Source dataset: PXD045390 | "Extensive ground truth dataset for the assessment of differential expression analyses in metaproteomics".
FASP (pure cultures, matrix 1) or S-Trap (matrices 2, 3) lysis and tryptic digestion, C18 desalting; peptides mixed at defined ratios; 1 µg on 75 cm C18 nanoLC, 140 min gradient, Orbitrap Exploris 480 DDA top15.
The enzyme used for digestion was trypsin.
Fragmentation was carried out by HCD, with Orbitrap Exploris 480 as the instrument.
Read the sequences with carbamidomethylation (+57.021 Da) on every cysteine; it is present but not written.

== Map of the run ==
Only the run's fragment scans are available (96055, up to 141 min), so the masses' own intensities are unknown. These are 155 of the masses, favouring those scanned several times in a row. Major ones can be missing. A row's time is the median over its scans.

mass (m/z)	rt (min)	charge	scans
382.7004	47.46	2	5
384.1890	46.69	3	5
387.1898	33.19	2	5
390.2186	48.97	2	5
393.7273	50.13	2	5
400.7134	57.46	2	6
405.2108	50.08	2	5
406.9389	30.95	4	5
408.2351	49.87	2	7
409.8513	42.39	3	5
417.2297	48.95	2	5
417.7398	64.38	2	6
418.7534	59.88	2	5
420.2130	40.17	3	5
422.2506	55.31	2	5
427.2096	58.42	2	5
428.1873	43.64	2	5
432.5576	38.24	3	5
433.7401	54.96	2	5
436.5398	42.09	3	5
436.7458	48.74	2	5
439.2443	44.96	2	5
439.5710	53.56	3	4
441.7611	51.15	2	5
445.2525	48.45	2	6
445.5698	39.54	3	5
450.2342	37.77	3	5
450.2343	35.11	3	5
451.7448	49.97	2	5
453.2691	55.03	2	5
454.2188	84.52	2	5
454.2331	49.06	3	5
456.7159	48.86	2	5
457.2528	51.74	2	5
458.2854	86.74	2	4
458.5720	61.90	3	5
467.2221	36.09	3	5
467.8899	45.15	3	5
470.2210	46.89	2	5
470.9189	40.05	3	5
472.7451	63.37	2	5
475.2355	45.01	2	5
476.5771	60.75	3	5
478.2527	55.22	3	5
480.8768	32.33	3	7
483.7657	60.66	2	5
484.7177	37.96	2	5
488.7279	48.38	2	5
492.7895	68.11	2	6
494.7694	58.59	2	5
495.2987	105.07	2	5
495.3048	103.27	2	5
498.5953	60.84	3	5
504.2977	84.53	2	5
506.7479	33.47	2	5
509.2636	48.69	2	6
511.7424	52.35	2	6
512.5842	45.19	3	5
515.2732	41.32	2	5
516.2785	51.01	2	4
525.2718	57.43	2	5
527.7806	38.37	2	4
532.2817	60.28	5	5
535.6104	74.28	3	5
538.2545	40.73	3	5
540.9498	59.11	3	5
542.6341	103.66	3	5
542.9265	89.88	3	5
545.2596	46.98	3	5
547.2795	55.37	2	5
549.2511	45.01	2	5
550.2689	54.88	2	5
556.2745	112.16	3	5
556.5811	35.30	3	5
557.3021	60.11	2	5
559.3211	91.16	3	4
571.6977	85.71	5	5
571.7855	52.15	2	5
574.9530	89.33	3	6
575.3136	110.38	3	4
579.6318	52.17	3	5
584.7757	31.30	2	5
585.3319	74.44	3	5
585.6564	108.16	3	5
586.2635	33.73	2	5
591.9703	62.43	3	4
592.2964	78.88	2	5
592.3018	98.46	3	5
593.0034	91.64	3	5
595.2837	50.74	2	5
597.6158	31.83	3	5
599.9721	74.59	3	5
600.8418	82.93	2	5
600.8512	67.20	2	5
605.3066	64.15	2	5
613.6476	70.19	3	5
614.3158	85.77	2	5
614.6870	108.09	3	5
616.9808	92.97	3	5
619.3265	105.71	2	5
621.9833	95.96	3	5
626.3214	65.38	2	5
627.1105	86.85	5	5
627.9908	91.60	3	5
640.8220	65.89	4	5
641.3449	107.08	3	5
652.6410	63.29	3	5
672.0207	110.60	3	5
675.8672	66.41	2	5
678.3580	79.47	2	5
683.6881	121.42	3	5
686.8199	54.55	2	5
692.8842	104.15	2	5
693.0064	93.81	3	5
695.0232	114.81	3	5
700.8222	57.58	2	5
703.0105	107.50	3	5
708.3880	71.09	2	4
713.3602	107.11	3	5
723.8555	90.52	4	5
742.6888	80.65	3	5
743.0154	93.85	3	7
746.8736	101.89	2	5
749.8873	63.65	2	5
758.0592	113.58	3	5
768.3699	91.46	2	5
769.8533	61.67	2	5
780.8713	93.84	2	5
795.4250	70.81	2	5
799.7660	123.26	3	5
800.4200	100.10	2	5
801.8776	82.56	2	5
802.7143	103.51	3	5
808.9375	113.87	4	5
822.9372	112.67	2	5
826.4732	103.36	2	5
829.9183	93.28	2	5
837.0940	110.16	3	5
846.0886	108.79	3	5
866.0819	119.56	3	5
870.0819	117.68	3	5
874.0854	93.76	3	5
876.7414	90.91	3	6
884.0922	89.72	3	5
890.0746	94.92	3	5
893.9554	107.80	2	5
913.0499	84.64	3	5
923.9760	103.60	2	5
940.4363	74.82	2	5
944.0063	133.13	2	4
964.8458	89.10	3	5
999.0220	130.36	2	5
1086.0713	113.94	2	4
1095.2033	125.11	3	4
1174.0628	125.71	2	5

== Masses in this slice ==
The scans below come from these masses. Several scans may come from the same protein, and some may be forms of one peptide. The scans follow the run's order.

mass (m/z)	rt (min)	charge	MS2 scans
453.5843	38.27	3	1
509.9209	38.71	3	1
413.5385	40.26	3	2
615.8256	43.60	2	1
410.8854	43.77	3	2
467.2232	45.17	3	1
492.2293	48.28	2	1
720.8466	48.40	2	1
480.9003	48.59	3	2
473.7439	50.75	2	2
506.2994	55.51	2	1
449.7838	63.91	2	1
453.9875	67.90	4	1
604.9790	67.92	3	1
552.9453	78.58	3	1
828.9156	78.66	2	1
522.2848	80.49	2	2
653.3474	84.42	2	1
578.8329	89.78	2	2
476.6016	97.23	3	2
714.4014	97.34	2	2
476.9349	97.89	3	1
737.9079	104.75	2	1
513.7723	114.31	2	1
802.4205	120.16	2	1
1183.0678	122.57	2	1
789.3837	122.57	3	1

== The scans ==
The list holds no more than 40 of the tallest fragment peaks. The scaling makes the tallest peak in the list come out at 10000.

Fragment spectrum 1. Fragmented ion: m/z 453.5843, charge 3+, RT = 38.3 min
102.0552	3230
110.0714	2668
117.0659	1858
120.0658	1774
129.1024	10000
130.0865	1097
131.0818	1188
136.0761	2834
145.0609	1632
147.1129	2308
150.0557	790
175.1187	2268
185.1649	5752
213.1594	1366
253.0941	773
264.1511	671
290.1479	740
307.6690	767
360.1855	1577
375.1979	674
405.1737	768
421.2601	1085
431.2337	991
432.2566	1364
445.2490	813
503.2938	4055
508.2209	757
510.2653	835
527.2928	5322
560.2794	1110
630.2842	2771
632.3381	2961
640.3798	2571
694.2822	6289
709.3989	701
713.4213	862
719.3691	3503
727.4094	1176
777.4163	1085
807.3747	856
Suggested sequence: QRLELSEAERK
Assignment confidence: near certain
Lower-ranked matches: nothing close
Identified fragments:
y1: 147.1129
y3: 432.2566
y4: 503.2938
y5: 632.3381
y6: 719.3691
y6^2+: 360.1855
b4: 527.2928
b4^2+: 264.1511
b5: 640.3798
b6: 727.4094
y1-H2O: 129.1024
y1-NH3: 130.0865
y5-H2O^2+: 307.6690
b4-NH3: 510.2653
b6-H2O: 709.3989
immonium E: 102.0552

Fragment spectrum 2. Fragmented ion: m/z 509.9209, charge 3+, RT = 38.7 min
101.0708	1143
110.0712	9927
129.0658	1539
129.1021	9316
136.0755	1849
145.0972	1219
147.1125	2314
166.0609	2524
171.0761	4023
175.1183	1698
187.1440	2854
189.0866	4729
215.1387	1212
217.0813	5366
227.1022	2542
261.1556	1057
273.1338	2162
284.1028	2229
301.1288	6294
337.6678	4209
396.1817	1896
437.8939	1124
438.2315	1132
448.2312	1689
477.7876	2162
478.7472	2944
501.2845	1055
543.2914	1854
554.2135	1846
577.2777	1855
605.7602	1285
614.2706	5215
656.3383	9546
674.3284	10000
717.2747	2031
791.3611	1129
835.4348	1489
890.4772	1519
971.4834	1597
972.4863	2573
Suggested sequence: TDPEIHMEQATKK
Assignment confidence: very likely
Lower-ranked matches: nothing close
Identified fragments:
y1: 147.1125
y7: 835.4348
y8: 972.4863
y9^2+: 543.2914
y11^2+: 656.3383
y11^3+: 437.8939
b2: 217.0813
y1-H2O: 129.1021
a2: 189.0866
immonium Q: 101.0708
immonium H: 110.0712
y11^3+ isotope: 438.2315

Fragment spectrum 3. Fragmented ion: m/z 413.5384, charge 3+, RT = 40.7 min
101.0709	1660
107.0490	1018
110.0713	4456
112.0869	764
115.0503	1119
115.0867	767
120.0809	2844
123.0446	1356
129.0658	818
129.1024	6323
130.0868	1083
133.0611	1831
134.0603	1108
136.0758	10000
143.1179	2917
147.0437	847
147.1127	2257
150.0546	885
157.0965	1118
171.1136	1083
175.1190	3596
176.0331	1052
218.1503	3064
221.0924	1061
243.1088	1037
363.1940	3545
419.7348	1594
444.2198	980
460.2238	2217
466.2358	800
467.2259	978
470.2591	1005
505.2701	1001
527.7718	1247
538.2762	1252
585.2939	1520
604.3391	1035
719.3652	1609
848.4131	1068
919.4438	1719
Suggested sequence: YGVAEDVDKSR
Assignment confidence: near certain
Lower-ranked matches: nothing close
Identified fragments:
y1: 175.1190
y4: 505.2701
y5: 604.3391
y6: 719.3652
y7: 848.4131
y8: 919.4438
y8^2+: 460.2238
y10^2+: 538.2762
b2: 221.0924
immonium R-NH3: 112.0869
immonium Y: 136.0758

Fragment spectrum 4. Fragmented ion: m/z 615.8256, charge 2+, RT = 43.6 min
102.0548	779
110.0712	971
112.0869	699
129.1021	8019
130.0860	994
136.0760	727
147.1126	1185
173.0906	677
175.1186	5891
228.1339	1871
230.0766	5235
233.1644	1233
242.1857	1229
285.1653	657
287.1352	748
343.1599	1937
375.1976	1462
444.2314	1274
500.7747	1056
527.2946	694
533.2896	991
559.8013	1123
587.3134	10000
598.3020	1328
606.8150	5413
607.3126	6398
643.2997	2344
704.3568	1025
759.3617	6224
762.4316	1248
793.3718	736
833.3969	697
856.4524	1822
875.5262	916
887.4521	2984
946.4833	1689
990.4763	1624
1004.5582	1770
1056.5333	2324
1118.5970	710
Suggested sequence: QRLELSEAER
Assignment confidence: near certain
Lower-ranked matches: nothing close
Identified fragments:
y1: 175.1186
y3: 375.1976
y6: 704.3568
y7: 833.3969
y8: 946.4833
b2: 285.1653
b4: 527.2946
b7: 856.4524
b9: 1056.5333
y2-NH3: 287.1352
prec-H2O^2+: 606.8150
prec-NH3^2+: 607.3126
immonium E: 102.0548
immonium R-NH3: 112.0869
Likely also present: INELTKGESLK [z=2] - y1 147.1126, b2 228.1339, y5 533.2896, y7 762.4316, y9 1004.5582, y10 1118.5970

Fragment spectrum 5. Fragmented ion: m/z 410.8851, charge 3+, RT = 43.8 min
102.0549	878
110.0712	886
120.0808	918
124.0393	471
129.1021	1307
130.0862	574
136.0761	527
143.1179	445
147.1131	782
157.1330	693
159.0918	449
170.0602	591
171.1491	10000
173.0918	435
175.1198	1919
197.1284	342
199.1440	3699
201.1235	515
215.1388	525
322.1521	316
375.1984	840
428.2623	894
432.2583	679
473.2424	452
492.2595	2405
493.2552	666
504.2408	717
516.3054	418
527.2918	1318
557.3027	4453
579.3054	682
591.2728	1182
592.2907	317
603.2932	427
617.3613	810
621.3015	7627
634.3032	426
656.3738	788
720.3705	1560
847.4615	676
The same neutral mass as scan 4, at another charge and at about the same time. Shared peaks include that scan's b4, y1 and y3.
Suggested sequence: QRLELSEAER
Assignment confidence: very likely
Lower-ranked matches: nothing close
Identified fragments:
y1: 175.1198
y3: 375.1984
y4: 504.2408
y5: 591.2728
b4: 527.2918
immonium E: 102.0549

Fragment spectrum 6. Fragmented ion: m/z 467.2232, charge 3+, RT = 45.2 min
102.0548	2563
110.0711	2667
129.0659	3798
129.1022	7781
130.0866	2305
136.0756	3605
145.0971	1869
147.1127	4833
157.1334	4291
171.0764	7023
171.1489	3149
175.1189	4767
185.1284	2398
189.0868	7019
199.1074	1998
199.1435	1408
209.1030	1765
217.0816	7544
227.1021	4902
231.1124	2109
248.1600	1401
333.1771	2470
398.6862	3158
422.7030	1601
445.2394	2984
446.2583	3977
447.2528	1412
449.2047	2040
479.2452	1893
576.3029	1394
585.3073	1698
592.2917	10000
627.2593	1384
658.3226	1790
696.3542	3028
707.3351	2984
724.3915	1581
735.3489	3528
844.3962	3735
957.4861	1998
Compared with scan 2, the neutral mass is about 128.09 Da lighter. Shared peaks include scan 2's b2 and y1. Shifted by that mass, divided by the ion's charge: that scan's y7 to 707.3351 (y6 here), y8 to 844.3962 (y7 here), y9^2+ to 479.2452 (y8^2+ here), y11^2+ to 592.2917 (y10^2+ here).
Suggested sequence: TDPEIHMEQATK
Assignment confidence: near certain
Lower-ranked matches: nothing close
Identified fragments:
y1: 147.1127
y2: 248.1600
y4: 447.2528
y5: 576.3029
y6: 707.3351
y7: 844.3962
y7^2+: 422.7030
y8: 957.4861
y8^2+: 479.2452
y10^2+: 592.2917
b2: 217.0816
y1-H2O: 129.1022
y1-NH3: 130.0866
a2: 189.0868
immonium E: 102.0548
immonium H: 110.0711

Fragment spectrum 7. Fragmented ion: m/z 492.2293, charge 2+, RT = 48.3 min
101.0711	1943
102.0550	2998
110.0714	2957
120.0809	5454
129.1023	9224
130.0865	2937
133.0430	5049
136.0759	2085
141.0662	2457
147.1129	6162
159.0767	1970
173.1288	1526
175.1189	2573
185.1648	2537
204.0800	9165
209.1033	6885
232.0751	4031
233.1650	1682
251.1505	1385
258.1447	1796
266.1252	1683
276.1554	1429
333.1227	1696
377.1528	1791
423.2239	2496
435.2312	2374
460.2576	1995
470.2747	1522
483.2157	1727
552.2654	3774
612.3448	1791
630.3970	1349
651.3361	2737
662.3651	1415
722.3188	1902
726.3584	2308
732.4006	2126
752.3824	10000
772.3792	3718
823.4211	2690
Suggested sequence: CATVEFEK
Assignment confidence: near certain
Lower-ranked matches: nothing close
Identified fragments:
y1: 147.1129
y2: 276.1554
y3: 423.2239
y4: 552.2654
y5: 651.3361
y6: 752.3824
y7: 823.4211
b2: 232.0751
b3: 333.1227
y1-H2O: 129.1023
y1-NH3: 130.0865
y2-H2O: 258.1447
a1: 133.0430
a2: 204.0800
immonium E: 102.0550
immonium F: 120.0809

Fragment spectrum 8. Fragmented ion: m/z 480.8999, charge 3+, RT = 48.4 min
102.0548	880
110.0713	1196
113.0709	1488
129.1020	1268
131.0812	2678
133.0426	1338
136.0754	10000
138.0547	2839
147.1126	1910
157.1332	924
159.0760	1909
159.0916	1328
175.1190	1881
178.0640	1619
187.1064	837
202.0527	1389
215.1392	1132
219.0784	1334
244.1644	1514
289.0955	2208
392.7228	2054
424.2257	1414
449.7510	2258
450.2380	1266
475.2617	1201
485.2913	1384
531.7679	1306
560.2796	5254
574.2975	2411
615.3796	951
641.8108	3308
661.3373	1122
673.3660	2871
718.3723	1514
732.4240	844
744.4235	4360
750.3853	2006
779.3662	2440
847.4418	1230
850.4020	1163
Suggested sequence: GTYGYDAVEPGRR
Assignment confidence: near certain
Lower-ranked matches: nothing close
Identified fragments:
y1: 175.1190
y4: 485.2913
y7^2+: 392.7228
y8^2+: 450.2380
y9^2+: 531.7679
y10^2+: 560.2796
y11^2+: 641.8108
b2: 159.0760
a2: 131.0812
immonium E: 102.0548
immonium Y: 136.0754

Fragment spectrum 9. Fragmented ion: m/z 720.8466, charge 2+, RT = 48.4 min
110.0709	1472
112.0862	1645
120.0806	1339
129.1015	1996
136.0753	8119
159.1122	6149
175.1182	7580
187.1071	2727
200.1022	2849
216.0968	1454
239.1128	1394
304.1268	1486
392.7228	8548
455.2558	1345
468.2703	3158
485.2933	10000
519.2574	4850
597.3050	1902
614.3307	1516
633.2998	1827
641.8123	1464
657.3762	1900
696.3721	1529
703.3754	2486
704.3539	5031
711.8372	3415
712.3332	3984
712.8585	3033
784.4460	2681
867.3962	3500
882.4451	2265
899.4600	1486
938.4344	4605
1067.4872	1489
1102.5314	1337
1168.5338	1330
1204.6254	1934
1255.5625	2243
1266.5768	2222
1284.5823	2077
Same neutral mass as scan 8, in a different charge state and at about the same time. Recurring here: scan 8's y1, y4, y7^2+ and y11^2+.
Suggested sequence: GTYGYDAVEPGRR
Assignment confidence: near certain
Lower-ranked matches: nothing close
Identified fragments:
y1: 175.1182
y4: 485.2933
y5: 614.3307
y7: 784.4460
y7^2+: 392.7228
y8: 899.4600
y11^2+: 641.8123
b12: 1266.5768
y4-NH3: 468.2703
y5-NH3: 597.3050
y6-NH3: 696.3721
y8-NH3: 882.4451
y10-NH3: 1102.5314
y11-NH3^2+: 633.2998
b3-H2O: 304.1268
prec-H2O^2+: 711.8372
prec-NH3^2+: 712.3332
immonium R-NH3: 112.0862
immonium Y: 136.0753

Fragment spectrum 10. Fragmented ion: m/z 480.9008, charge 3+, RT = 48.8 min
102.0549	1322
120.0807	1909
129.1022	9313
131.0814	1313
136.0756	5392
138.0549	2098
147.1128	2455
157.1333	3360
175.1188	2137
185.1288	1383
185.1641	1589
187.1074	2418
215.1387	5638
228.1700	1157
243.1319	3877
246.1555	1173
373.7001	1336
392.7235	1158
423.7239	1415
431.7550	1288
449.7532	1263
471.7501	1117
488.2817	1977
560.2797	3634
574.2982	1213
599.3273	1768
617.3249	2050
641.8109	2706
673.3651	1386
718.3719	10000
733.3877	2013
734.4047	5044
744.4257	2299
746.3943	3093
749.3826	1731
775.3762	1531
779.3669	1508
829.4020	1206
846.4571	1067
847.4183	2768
The same neutral mass as scan 9, at another charge and at about the same time. Recurring here: that scan's y1, y7^2+ and y11^2+.
Suggested sequence: GTYGYDAVEPGRR
Assignment confidence: very likely
Lower-ranked matches: nothing close
Identified fragments:
y1: 175.1188
y7^2+: 392.7235
y10^2+: 560.2797
y11^2+: 641.8109
a2: 131.0814
immonium E: 102.0549
immonium Y: 136.0756

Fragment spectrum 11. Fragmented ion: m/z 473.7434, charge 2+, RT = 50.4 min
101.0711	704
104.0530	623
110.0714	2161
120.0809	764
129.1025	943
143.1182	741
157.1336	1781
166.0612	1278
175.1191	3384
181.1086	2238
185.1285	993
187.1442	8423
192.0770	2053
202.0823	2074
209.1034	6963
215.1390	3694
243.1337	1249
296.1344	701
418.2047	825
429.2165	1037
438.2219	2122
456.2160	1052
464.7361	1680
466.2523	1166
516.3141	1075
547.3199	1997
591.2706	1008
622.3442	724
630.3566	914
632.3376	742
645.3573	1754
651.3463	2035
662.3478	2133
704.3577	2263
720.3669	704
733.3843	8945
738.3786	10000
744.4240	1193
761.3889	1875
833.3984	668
Against scan 5, the neutral mass is about 284.16 Da lighter. The peaks in common include that scan's y1 and y5. Moved by the same mass: scan 5's b4 to 243.1337 (b2 here).
Suggested sequence: LELSEAER
Assignment confidence: likely
Lower-ranked matches: nothing close
Identified fragments:
y1: 175.1191
y5: 591.2706
y6: 704.3577
y7: 833.3984
b2: 243.1337
a2: 215.1390
prec-H2O^2+: 464.7361

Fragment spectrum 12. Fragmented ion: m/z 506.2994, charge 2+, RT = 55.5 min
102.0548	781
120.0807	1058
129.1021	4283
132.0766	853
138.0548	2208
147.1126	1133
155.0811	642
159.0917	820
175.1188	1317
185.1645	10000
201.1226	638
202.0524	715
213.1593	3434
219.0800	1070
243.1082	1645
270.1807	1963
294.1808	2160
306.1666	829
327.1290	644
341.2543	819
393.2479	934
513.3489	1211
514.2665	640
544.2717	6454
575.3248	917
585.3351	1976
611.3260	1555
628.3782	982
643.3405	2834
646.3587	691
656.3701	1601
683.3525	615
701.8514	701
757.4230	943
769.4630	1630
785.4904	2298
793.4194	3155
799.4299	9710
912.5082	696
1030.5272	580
Suggested sequence: VIGVVPNDAK
Assignment confidence: very likely
Lower-ranked matches: nothing close
Identified fragments:
y1: 147.1126
y5: 544.2717
y6: 643.3405
y8: 799.4299
y9: 912.5082
b2: 213.1593
b3: 270.1807
y1-H2O: 129.1021
y2-NH3: 201.1226
a2: 185.1645
internal-PND: 327.1290
Likely also present: IDKESWEDIRPK [z=3] - y4 513.3489, y5 628.3782, y6 757.4230, y8 1030.5272

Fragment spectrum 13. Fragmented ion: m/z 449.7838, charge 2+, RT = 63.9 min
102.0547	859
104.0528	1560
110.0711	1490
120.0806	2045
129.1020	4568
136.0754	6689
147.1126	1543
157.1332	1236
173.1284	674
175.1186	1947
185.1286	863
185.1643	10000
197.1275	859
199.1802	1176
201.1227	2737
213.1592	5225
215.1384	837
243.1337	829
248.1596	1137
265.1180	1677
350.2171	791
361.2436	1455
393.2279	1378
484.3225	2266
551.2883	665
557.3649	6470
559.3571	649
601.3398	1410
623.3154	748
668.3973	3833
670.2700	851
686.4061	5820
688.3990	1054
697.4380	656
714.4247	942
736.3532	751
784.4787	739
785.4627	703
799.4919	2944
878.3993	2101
Suggested sequence: VLEPVLTK
Assignment confidence: near certain
Lower-ranked matches: nothing close
Identified fragments:
y1: 147.1126
y2: 248.1596
y3: 361.2436
y5: 557.3649
y6: 686.4061
y7: 799.4919
b2: 213.1592
y1-H2O: 129.1020
y6-H2O: 668.3973
a2: 185.1643
internal-PV: 197.1275
internal-LT: 215.1384
internal-LE: 243.1337
immonium E: 102.0547

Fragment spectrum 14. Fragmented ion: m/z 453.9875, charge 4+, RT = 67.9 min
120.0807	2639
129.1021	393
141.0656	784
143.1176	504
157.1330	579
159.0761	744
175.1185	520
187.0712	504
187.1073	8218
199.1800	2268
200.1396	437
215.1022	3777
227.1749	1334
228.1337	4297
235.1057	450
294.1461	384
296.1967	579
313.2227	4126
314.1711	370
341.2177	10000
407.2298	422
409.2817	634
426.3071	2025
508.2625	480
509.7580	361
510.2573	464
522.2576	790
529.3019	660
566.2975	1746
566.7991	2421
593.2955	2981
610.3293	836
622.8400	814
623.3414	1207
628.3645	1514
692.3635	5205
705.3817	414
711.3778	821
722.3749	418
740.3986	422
Suggested sequence: ADFAVDRDVLTGSYKR
Assignment confidence: very likely
Lower-ranked matches: nothing close
Identified fragments:
y1: 175.1185
y5: 610.3293
y6: 711.3778
y13^2+: 740.3986
b2: 187.0712
a2: 159.0761
immonium F: 120.0807

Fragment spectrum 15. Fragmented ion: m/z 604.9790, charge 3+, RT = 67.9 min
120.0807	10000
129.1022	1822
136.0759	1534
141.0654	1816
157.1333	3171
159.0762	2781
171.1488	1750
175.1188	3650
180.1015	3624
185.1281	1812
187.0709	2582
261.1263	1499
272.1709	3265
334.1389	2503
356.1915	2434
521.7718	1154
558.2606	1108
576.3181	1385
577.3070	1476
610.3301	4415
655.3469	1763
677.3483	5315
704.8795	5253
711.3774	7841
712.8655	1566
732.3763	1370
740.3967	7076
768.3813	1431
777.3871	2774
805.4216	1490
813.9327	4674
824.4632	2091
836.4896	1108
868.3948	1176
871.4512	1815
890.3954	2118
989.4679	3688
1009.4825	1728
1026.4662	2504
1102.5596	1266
The same neutral mass as scan 14, in a different charge state and at about the same time. Recurring here: that scan's b2, y1, y5, y6 and y13^2+.
Suggested sequence: ADFAVDRDVLTGSYKR
Assignment confidence: near certain
Lower-ranked matches: nothing close
Identified fragments:
y1: 175.1188
y5: 610.3301
y6: 711.3774
y6^2+: 356.1915
y7: 824.4632
y11^2+: 655.3469
y12^2+: 704.8795
y13^2+: 740.3967
y14^2+: 813.9327
y15^2+: 871.4512
b2: 187.0709
b3: 334.1389
b8: 890.3954
b9: 989.4679
b10: 1102.5596
y14-NH3^2+: 805.4216
a2: 159.0762
immonium F: 120.0807
immonium Y: 136.0759

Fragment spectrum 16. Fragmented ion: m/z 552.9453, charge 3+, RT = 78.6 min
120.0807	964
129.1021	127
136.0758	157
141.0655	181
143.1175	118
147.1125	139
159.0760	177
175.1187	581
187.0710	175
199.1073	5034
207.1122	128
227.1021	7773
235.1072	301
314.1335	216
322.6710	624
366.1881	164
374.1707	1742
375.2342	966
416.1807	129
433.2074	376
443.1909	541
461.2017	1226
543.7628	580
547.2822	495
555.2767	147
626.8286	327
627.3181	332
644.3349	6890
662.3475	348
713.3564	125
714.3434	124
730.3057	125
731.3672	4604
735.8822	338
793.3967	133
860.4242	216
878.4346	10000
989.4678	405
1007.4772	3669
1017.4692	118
Against scan 15, this peptide measures about 156.10 Da lighter. Shared peaks include that scan's b2 and b9. Shifted by that mass, divided by the ion's charge: scan 15's y6 to 555.2767 (y5 here), y12^2+ to 626.8286 (y11^2+ here), y13^2+ to 662.3475 (y12^2+ here), y14^2+ to 735.8822 (y13^2+ here), y15^2+ to 793.3967 (y14^2+ here).
Suggested sequence: ADFAVDRDVLTGSYK
Assignment confidence: near certain
Lower-ranked matches: nothing close
Identified fragments:
y1: 147.1125
y3^2+: 199.1073
y5: 555.2767
y11^2+: 626.8286
y12^2+: 662.3475
y13^2+: 735.8822
y14^2+: 793.3967
b2: 187.0710
b9: 989.4678
y1-H2O: 129.1021
a2: 159.0760
immonium F: 120.0807
immonium Y: 136.0758

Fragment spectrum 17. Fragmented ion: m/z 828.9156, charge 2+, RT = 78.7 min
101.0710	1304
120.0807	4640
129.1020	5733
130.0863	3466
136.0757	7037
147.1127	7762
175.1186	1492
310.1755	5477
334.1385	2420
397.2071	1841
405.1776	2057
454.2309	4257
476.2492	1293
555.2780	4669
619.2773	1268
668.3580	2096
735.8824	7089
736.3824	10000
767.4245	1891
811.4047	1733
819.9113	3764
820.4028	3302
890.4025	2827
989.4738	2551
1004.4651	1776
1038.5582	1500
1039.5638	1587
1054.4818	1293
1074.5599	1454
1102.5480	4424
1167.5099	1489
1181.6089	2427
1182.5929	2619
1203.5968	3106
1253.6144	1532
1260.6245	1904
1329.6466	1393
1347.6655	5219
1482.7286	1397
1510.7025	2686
Same neutral mass as scan 16, at another charge and at about the same time. Recurring here: scan 16's b9, y1, y5 and y13^2+.
Suggested sequence: ADFAVDRDVLTGSYK
Assignment confidence: near certain
Lower-ranked matches: nothing close
Identified fragments:
y1: 147.1127
y2: 310.1755
y3: 397.2071
y4: 454.2309
y5: 555.2780
y6: 668.3580
y7: 767.4245
y9: 1038.5582
y13^2+: 735.8824
b3: 334.1385
b4: 405.1776
b6: 619.2773
b8: 890.4025
b9: 989.4738
b10: 1102.5480
b11: 1203.5968
b12: 1260.6245
b13: 1347.6655
b14: 1510.7025
y1-H2O: 129.1020
y1-NH3: 130.0863
b13-H2O: 1329.6466
a10: 1074.5599
a14: 1482.7286
prec-H2O^2+: 819.9113
prec-NH3^2+: 820.4028
immonium F: 120.0807
immonium Y: 136.0757
y13^2+ isotope: 736.3824
y9 isotope: 1039.5638

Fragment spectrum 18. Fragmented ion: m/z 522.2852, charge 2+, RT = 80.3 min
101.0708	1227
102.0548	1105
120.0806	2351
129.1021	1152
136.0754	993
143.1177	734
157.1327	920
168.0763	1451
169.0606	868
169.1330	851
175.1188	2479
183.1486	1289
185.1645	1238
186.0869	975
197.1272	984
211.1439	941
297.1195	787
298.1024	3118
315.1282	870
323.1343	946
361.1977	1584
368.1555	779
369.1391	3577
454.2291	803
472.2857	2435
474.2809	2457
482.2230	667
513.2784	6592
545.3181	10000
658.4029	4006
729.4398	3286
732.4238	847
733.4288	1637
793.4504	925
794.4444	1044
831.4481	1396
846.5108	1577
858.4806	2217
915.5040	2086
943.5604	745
Suggested sequence: QGEAIALWR
Assignment confidence: near certain
Lower-ranked matches: nothing close
Identified fragments:
y1: 175.1188
y2: 361.1977
y3: 474.2809
y4: 545.3181
y5: 658.4029
y6: 729.4398
y7: 858.4806
y8: 915.5040
b2: 186.0869
b3: 315.1282
b2-H2O: 168.0763
b2-NH3: 169.0606
b3-H2O: 297.1195
b3-NH3: 298.1024
b4-H2O: 368.1555
b4-NH3: 369.1391
b5-NH3: 482.2230
a1: 101.0708
prec-H2O^2+: 513.2784
immonium E: 102.0548

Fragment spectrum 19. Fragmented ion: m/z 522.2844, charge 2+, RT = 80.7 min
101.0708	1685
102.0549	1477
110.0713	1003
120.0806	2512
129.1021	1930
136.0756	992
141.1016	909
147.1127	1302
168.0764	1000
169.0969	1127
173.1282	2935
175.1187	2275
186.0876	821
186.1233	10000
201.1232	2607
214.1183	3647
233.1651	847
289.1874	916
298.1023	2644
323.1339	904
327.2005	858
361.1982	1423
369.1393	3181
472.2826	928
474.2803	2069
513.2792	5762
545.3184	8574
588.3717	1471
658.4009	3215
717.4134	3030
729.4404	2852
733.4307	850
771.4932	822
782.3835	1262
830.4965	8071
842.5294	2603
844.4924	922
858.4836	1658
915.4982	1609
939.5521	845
Same precursor as scan 18 and at about the same time. The peaks in common include scan 18's y1, y2, y3, y4, y5, y6, y7 and y8.
Suggested sequence: QGEAIALWR
Assignment confidence: near certain
Lower-ranked matches: nothing close
Identified fragments:
y1: 175.1187
y2: 361.1982
y3: 474.2803
y4: 545.3184
y5: 658.4009
y6: 729.4404
y7: 858.4836
y8: 915.4982
b2: 186.0876
b2-H2O: 168.0764
b3-NH3: 298.1023
b4-NH3: 369.1393
a1: 101.0708
prec-H2O^2+: 513.2792
immonium E: 102.0549

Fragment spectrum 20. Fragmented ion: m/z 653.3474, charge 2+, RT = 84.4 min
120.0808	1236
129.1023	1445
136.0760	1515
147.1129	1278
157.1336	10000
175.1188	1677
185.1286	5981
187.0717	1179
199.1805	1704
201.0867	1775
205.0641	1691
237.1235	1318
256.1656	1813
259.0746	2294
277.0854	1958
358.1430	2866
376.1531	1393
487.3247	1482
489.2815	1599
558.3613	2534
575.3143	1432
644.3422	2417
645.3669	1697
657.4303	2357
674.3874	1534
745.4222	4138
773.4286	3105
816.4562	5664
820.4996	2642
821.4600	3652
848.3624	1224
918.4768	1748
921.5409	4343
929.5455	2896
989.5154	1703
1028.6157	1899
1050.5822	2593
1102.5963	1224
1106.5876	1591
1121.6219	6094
Suggested sequence: QAGEVFVTLADR
Assignment confidence: very likely
Lower-ranked matches: nothing close
Identified fragments:
y1: 175.1188
y5: 575.3143
y6: 674.3874
y7: 821.4600
y10: 1106.5876
prec-H2O^2+: 644.3422
immonium F: 120.0808
Likely also present: EM(ox)VLAGELGTIR [z=2] - b2 277.0854, b3 376.1531, y7 745.4222, y8 816.4562, y9 929.5455, y10 1028.6157

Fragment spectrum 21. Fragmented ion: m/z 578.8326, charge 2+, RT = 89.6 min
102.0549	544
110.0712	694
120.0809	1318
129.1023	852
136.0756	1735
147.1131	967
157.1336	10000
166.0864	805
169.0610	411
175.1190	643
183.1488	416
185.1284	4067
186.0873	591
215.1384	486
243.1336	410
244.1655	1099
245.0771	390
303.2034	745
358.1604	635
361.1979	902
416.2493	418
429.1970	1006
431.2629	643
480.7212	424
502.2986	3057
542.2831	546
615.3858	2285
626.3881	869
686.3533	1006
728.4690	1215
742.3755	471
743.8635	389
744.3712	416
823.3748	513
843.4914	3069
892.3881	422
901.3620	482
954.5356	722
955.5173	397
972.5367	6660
Suggested sequence: AIEDLIAQGVK
Assignment confidence: near certain
Lower-ranked matches: nothing close
Identified fragments:
y1: 147.1131
y3: 303.2034
y4: 431.2629
y5: 502.2986
y6: 615.3858
y7: 728.4690
y8: 843.4914
y9: 972.5367
b2: 185.1284
b4: 429.1970
b5: 542.2831
y1-H2O: 129.1023
y9-H2O: 954.5356
y9-NH3: 955.5173
a2: 157.1336
internal-QG: 186.0873
internal-IE-CO: 215.1384
internal-IE: 243.1336
internal-ED: 245.0771
internal-IED: 358.1604
immonium E: 102.0549

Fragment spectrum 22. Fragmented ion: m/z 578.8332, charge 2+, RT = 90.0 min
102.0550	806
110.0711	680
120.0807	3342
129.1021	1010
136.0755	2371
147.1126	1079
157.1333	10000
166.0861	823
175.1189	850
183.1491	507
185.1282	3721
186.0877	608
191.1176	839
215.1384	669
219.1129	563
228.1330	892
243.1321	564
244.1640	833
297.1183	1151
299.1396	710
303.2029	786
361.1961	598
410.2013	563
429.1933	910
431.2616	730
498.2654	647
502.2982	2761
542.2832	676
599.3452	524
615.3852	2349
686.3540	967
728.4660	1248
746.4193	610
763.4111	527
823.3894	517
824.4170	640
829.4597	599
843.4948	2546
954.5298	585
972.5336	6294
Same precursor as scan 21 and at about the same time. The peaks in common include scan 21's y1, y3, y4, y5, y6, y7, y8 and y9.
Suggested sequence: AIEDLIAQGVK
Assignment confidence: near certain
Lower-ranked matches: nothing close
Identified fragments:
y1: 147.1126
y3: 303.2029
y4: 431.2616
y5: 502.2982
y6: 615.3852
y7: 728.4660
y8: 843.4948
y9: 972.5336
b2: 185.1282
b4: 429.1933
b5: 542.2832
y1-H2O: 129.1021
y9-H2O: 954.5298
a2: 157.1333
internal-QG: 186.0877
internal-IE-CO: 215.1384
internal-IE: 243.1321
immonium E: 102.0550

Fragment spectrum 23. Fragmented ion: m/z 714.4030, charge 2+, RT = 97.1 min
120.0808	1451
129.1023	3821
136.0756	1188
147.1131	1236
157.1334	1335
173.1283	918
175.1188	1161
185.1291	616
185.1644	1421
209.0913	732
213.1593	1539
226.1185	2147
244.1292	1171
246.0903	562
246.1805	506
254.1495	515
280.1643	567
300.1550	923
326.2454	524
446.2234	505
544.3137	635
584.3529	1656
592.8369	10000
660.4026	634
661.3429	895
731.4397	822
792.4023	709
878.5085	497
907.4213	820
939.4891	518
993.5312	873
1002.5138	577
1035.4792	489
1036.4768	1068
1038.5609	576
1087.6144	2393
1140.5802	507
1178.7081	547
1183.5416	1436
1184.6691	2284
Suggested sequence: DKPPADLINAFVK
Assignment confidence: very likely
Lower-ranked matches: nothing close
Identified fragments:
y1: 147.1131
y2: 246.1805
y10: 1087.6144
y10^2+: 544.3137
y11: 1184.6691
y11^2+: 592.8369
b2: 244.1292
y1-H2O: 129.1023
b2-H2O: 226.1185
internal-ADL: 300.1550
immonium F: 120.0808

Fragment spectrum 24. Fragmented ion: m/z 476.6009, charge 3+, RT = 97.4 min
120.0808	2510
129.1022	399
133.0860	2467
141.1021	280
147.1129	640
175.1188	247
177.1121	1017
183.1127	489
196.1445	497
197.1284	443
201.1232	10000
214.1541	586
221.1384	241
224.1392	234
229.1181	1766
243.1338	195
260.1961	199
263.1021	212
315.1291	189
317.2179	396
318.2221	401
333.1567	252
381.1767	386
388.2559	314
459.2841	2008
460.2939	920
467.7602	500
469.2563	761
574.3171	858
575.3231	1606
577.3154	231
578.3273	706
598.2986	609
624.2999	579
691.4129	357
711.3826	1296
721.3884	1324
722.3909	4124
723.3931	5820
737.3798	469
Suggested sequence: DKPPADLINAFVK
Assignment confidence: very likely
Lower-ranked matches: nothing close
Identified fragments:
y1: 147.1129
y3^2+: 197.1284
y5: 578.3273
y6: 691.4129
b6: 624.2999
b7: 737.3798
y1-H2O: 129.1022
immonium F: 120.0808
Likely also present: DLFDAAGLK [z=2] - b2 229.1181, y2 260.1961, y3 317.2179, y4 388.2559, y6 574.3171, y7 721.3884

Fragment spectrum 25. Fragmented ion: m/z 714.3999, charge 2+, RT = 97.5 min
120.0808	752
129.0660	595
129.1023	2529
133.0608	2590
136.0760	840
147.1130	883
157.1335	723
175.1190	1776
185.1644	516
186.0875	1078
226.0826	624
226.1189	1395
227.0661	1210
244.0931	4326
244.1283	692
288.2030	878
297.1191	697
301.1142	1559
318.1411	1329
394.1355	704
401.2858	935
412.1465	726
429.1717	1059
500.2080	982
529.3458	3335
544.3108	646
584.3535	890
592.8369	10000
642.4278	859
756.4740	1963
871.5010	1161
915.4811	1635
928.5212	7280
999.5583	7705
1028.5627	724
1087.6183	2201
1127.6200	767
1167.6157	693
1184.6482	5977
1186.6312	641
Same precursor as scan 23 and at about the same time. The peaks in common include that scan's b2, y1, y10, y10^2+ and y11^2+.
Suggested sequence: DKPPADLINAFVK
Assignment confidence: very likely
Lower-ranked matches: nothing close
Identified fragments:
y1: 147.1130
y10: 1087.6183
y10^2+: 544.3108
y11^2+: 592.8369
b2: 244.1283
y1-H2O: 129.1023
b2-H2O: 226.1189
immonium F: 120.0808

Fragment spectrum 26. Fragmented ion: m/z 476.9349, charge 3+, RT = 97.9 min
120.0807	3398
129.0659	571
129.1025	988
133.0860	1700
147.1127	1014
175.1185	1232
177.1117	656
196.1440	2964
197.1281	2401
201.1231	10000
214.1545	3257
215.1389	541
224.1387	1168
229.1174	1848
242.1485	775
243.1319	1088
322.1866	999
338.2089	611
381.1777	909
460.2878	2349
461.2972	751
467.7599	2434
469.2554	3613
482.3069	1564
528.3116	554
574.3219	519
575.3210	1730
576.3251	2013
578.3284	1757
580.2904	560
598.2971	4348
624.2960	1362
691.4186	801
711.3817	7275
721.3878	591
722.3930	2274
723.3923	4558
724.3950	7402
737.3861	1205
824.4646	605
Suggested sequence: DKPPADLINAFVK picked at isotope +1
Assignment confidence: likely
Lower-ranked matches: nothing close
Identified fragments:
y1: 147.1127
y3^2+: 197.1281
y5: 578.3284
y6: 691.4186
b6: 624.2960
b7: 737.3861
y1-H2O: 129.1025
immonium F: 120.0807

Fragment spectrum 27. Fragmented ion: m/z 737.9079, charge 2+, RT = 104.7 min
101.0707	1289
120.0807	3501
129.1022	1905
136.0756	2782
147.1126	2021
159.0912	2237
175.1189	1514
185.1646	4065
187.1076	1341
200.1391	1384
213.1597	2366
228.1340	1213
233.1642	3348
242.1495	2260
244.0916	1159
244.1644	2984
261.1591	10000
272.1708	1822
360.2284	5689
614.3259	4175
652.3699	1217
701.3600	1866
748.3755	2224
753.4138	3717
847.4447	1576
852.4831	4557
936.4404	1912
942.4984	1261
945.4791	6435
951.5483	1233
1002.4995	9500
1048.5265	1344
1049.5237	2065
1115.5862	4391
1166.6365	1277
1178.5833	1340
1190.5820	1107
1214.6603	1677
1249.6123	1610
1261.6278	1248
Suggested sequence: IFVLGPFSPGQGQK
Assignment confidence: near certain
Lower-ranked matches: nothing close
Identified fragments:
y1: 147.1126
y6: 614.3259
y7: 701.3600
y9: 945.4791
y10: 1002.4995
y11: 1115.5862
y12: 1214.6603
b2: 261.1591
b3: 360.2284
y1-H2O: 129.1022
a2: 233.1642
internal-VL-CO: 185.1646
internal-VL: 213.1597
immonium Q: 101.0707
immonium F: 120.0807
Likely also present: GAIYNGPQGWGGTVVTTQLYK [z=3] - b3 242.1495, y5 652.3699, y6 753.4138, y7 852.4831, y8 951.5483, y11 1166.6365

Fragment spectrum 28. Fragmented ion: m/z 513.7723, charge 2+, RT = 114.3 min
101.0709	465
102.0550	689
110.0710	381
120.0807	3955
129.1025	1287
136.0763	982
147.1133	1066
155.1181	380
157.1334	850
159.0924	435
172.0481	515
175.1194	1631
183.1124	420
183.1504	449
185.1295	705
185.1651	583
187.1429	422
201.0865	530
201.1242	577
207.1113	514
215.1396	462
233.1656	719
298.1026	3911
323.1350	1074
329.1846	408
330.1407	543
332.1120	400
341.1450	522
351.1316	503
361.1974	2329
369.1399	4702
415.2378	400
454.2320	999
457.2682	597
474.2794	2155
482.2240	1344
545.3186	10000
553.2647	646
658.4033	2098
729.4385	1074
Against scan 19, this peptide measures about 17.02 Da lighter. Recurring here: scan 19's y1, y2, y3, y4, y5 and y6.
Suggested sequence: (pyro)-QGEAIALWR
Assignment confidence: near certain
Lower-ranked matches: nothing close
Identified fragments:
y1: 175.1194
y2: 361.1974
y3: 474.2794
y4: 545.3186
y5: 658.4033
y6: 729.4385
b3: 298.1026
b4: 369.1399
b5: 482.2240
b6: 553.2647
b4-H2O: 351.1316
a4: 341.1450
a5: 454.2320
internal-AI-CO: 157.1334
internal-AI: 185.1295
internal-EA: 201.0865
immonium Q: 101.0709
immonium E: 102.0550
immonium W: 159.0924

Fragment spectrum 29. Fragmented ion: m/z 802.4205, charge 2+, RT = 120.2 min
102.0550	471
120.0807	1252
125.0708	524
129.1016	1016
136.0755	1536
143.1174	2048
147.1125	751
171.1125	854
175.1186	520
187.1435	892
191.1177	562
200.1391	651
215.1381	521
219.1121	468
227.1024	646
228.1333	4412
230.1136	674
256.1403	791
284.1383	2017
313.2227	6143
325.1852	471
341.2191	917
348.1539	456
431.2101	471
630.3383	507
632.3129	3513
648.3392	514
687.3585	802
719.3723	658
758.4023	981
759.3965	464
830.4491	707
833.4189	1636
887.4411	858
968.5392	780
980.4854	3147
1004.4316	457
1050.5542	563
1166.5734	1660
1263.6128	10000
Suggested sequence: IGGIPWFNAMEAGIK
Assignment confidence: near certain
Lower-ranked matches: nothing close
Identified fragments:
y1: 147.1125
y6: 648.3392
y7: 719.3723
y8: 833.4189
y9: 980.4854
y10: 1166.5734
y11: 1263.6128
y11^2+: 632.3129
b2: 171.1125
b3: 228.1333
b4: 341.2191
y1-H2O: 129.1016
a2: 143.1174
a3: 200.1391
a4: 313.2227
internal-PW: 284.1383
internal-GGIP: 325.1852
internal-PWF: 431.2101
immonium E: 102.0550
immonium F: 120.0807

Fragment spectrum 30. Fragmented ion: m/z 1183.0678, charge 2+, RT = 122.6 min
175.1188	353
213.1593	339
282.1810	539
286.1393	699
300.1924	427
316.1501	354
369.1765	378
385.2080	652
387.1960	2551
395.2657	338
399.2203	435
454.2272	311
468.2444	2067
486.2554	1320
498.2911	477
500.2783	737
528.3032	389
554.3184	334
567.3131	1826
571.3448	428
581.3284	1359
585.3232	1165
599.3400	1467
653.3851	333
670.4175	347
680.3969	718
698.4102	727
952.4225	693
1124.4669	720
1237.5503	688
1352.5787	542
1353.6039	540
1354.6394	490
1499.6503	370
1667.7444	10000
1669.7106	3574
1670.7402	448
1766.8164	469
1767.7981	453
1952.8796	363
Suggested sequence: VLSIDAVPAFDIGDCYEIPDR
Assignment confidence: near certain
Lower-ranked matches: nothing close
Identified fragments:
y1: 175.1188
y3: 387.1960
y4: 500.2783
y7: 952.4225
y9: 1124.4669
y10: 1237.5503
y11: 1352.5787
y12: 1499.6503
y14: 1667.7444
y15: 1766.8164
y17: 1952.8796
b2: 213.1593
b3: 300.1924
b5: 528.3032
b6: 599.3400
b7: 698.4102
b3-H2O: 282.1810
b4-H2O: 395.2657
b6-H2O: 581.3284
b7-H2O: 680.3969
a6: 571.3448
a7: 670.4175
internal-DAV: 286.1393
internal-SID: 316.1501

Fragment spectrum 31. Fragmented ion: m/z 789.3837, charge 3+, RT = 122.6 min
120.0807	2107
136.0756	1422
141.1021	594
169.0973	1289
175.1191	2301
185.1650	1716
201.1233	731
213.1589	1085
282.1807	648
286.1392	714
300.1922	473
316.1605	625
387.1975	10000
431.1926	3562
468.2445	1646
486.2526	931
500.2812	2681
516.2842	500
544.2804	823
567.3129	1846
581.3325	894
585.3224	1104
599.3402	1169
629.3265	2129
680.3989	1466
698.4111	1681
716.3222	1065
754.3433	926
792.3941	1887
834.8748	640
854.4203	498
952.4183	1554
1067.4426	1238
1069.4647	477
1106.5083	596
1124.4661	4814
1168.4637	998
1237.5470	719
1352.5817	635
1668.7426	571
Suggested sequence: VLSIDAVPAFDIGDCYEIPDR picked at isotope +1
Assignment confidence: near certain
Lower-ranked matches: nothing close
Identified fragments:
y1: 175.1191
y3: 387.1975
y4: 500.2812
y5: 629.3265
y6: 792.3941
y7: 952.4183
y8: 1067.4426
y9: 1124.4661
y10: 1237.5470
y11: 1352.5817
b2: 213.1589
b3: 300.1922
b6: 599.3402
b7: 698.4111
b3-H2O: 282.1807
b6-H2O: 581.3325
b7-H2O: 680.3989
a2: 185.1650
internal-PA-CO: 141.1021
internal-PA: 169.0973
internal-LS: 201.1233
internal-DAV: 286.1392
internal-PAFD: 431.1926
internal-PAFDI: 544.2804
immonium F: 120.0807
immonium Y: 136.0756

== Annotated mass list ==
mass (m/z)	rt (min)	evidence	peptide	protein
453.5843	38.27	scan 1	QRLELSEAERK	Nucleotidyltransferase (Q1MH91)
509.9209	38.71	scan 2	TDPEIHMEQATKK	Nucleotidyltransferase (Q1MH91)
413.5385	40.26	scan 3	YGVAEDVDKSR	Substrate binding component of ABC transporter (Q1M4R8)
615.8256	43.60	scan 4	QRLELSEAER	Nucleotidyltransferase (Q1MH91)
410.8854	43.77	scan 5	QRLELSEAER	Nucleotidyltransferase (Q1MH91)
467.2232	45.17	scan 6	TDPEIHMEQATK	Nucleotidyltransferase (Q1MH91)
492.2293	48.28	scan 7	CATVEFEK	Nucleotidyltransferase (Q1MH91)
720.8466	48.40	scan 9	GTYGYDAVEPGRR	Nucleotidyltransferase (Q1MH91)
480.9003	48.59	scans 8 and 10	GTYGYDAVEPGRR	Nucleotidyltransferase (Q1MH91)
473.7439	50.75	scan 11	LELSEAER (uncertain)	Nucleotidyltransferase (Q1MH91), if the peptide is right
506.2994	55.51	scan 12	VIGVVPNDAK	Substrate binding component of ABC transporter (Q1M4R8)
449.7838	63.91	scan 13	VLEPVLTK	Substrate binding component of ABC transporter (Q1M4R8)
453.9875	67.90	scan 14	ADFAVDRDVLTGSYKR	Nucleotidyltransferase (Q1MH91)
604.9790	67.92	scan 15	ADFAVDRDVLTGSYKR	Nucleotidyltransferase (Q1MH91)
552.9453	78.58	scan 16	ADFAVDRDVLTGSYK	Nucleotidyltransferase (Q1MH91)
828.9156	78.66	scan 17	ADFAVDRDVLTGSYK	Nucleotidyltransferase (Q1MH91)
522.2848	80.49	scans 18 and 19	QGEAIALWR	Nucleotidyltransferase (Q1MH91)
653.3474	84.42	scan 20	QAGEVFVTLADR	Substrate binding component of ABC transporter (Q1M4R8)
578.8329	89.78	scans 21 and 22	AIEDLIAQGVK	Substrate binding component of ABC transporter (Q1M4R8)
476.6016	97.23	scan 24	DKPPADLINAFVK	Nucleotidyltransferase (Q1MH91)
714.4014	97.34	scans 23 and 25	DKPPADLINAFVK	Nucleotidyltransferase (Q1MH91)
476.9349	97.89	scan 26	DKPPADLINAFVK picked at isotope +1 (uncertain)	Nucleotidyltransferase (Q1MH91), if the peptide is right
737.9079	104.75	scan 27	IFVLGPFSPGQGQK	Substrate binding component of ABC transporter (Q1M4R8)
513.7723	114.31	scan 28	(pyro)-QGEAIALWR	Nucleotidyltransferase (Q1MH91)
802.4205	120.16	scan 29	IGGIPWFNAMEAGIK	Substrate binding component of ABC transporter (Q1M4R8)
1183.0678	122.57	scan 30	VLSIDAVPAFDIGDCYEIPDR	Nucleotidyltransferase (Q1MH91)
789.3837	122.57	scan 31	VLSIDAVPAFDIGDCYEIPDR picked at isotope +1	Nucleotidyltransferase (Q1MH91)

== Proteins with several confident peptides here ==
- Scans 1, 2, 4, 5, 6, 7, 8, 9, 10, 14, 15, 16, 17, 18, 19, 23, 24, 25, 28, 30 and 31: 11 peptides of Nucleotidyltransferase (RL2183, Q1MH91, Rhizobium johnstonii). These scans cover residues 13-23, 38-53, 79-91, 95-115, 124-144, 152-164 and 275-283 of its 293 residues. Scans 11 and 26 may belong here too.
- Scans 3, 12, 13, 20, 21, 22, 27 and 29: 7 peptides of Substrate binding component of ABC transporter (pRL120191, Q1M4R8, Rhizobium johnstonii). These scans cover residues 35-49, 75-103, 189-199, 239-252 and 269-280 of its 327 residues.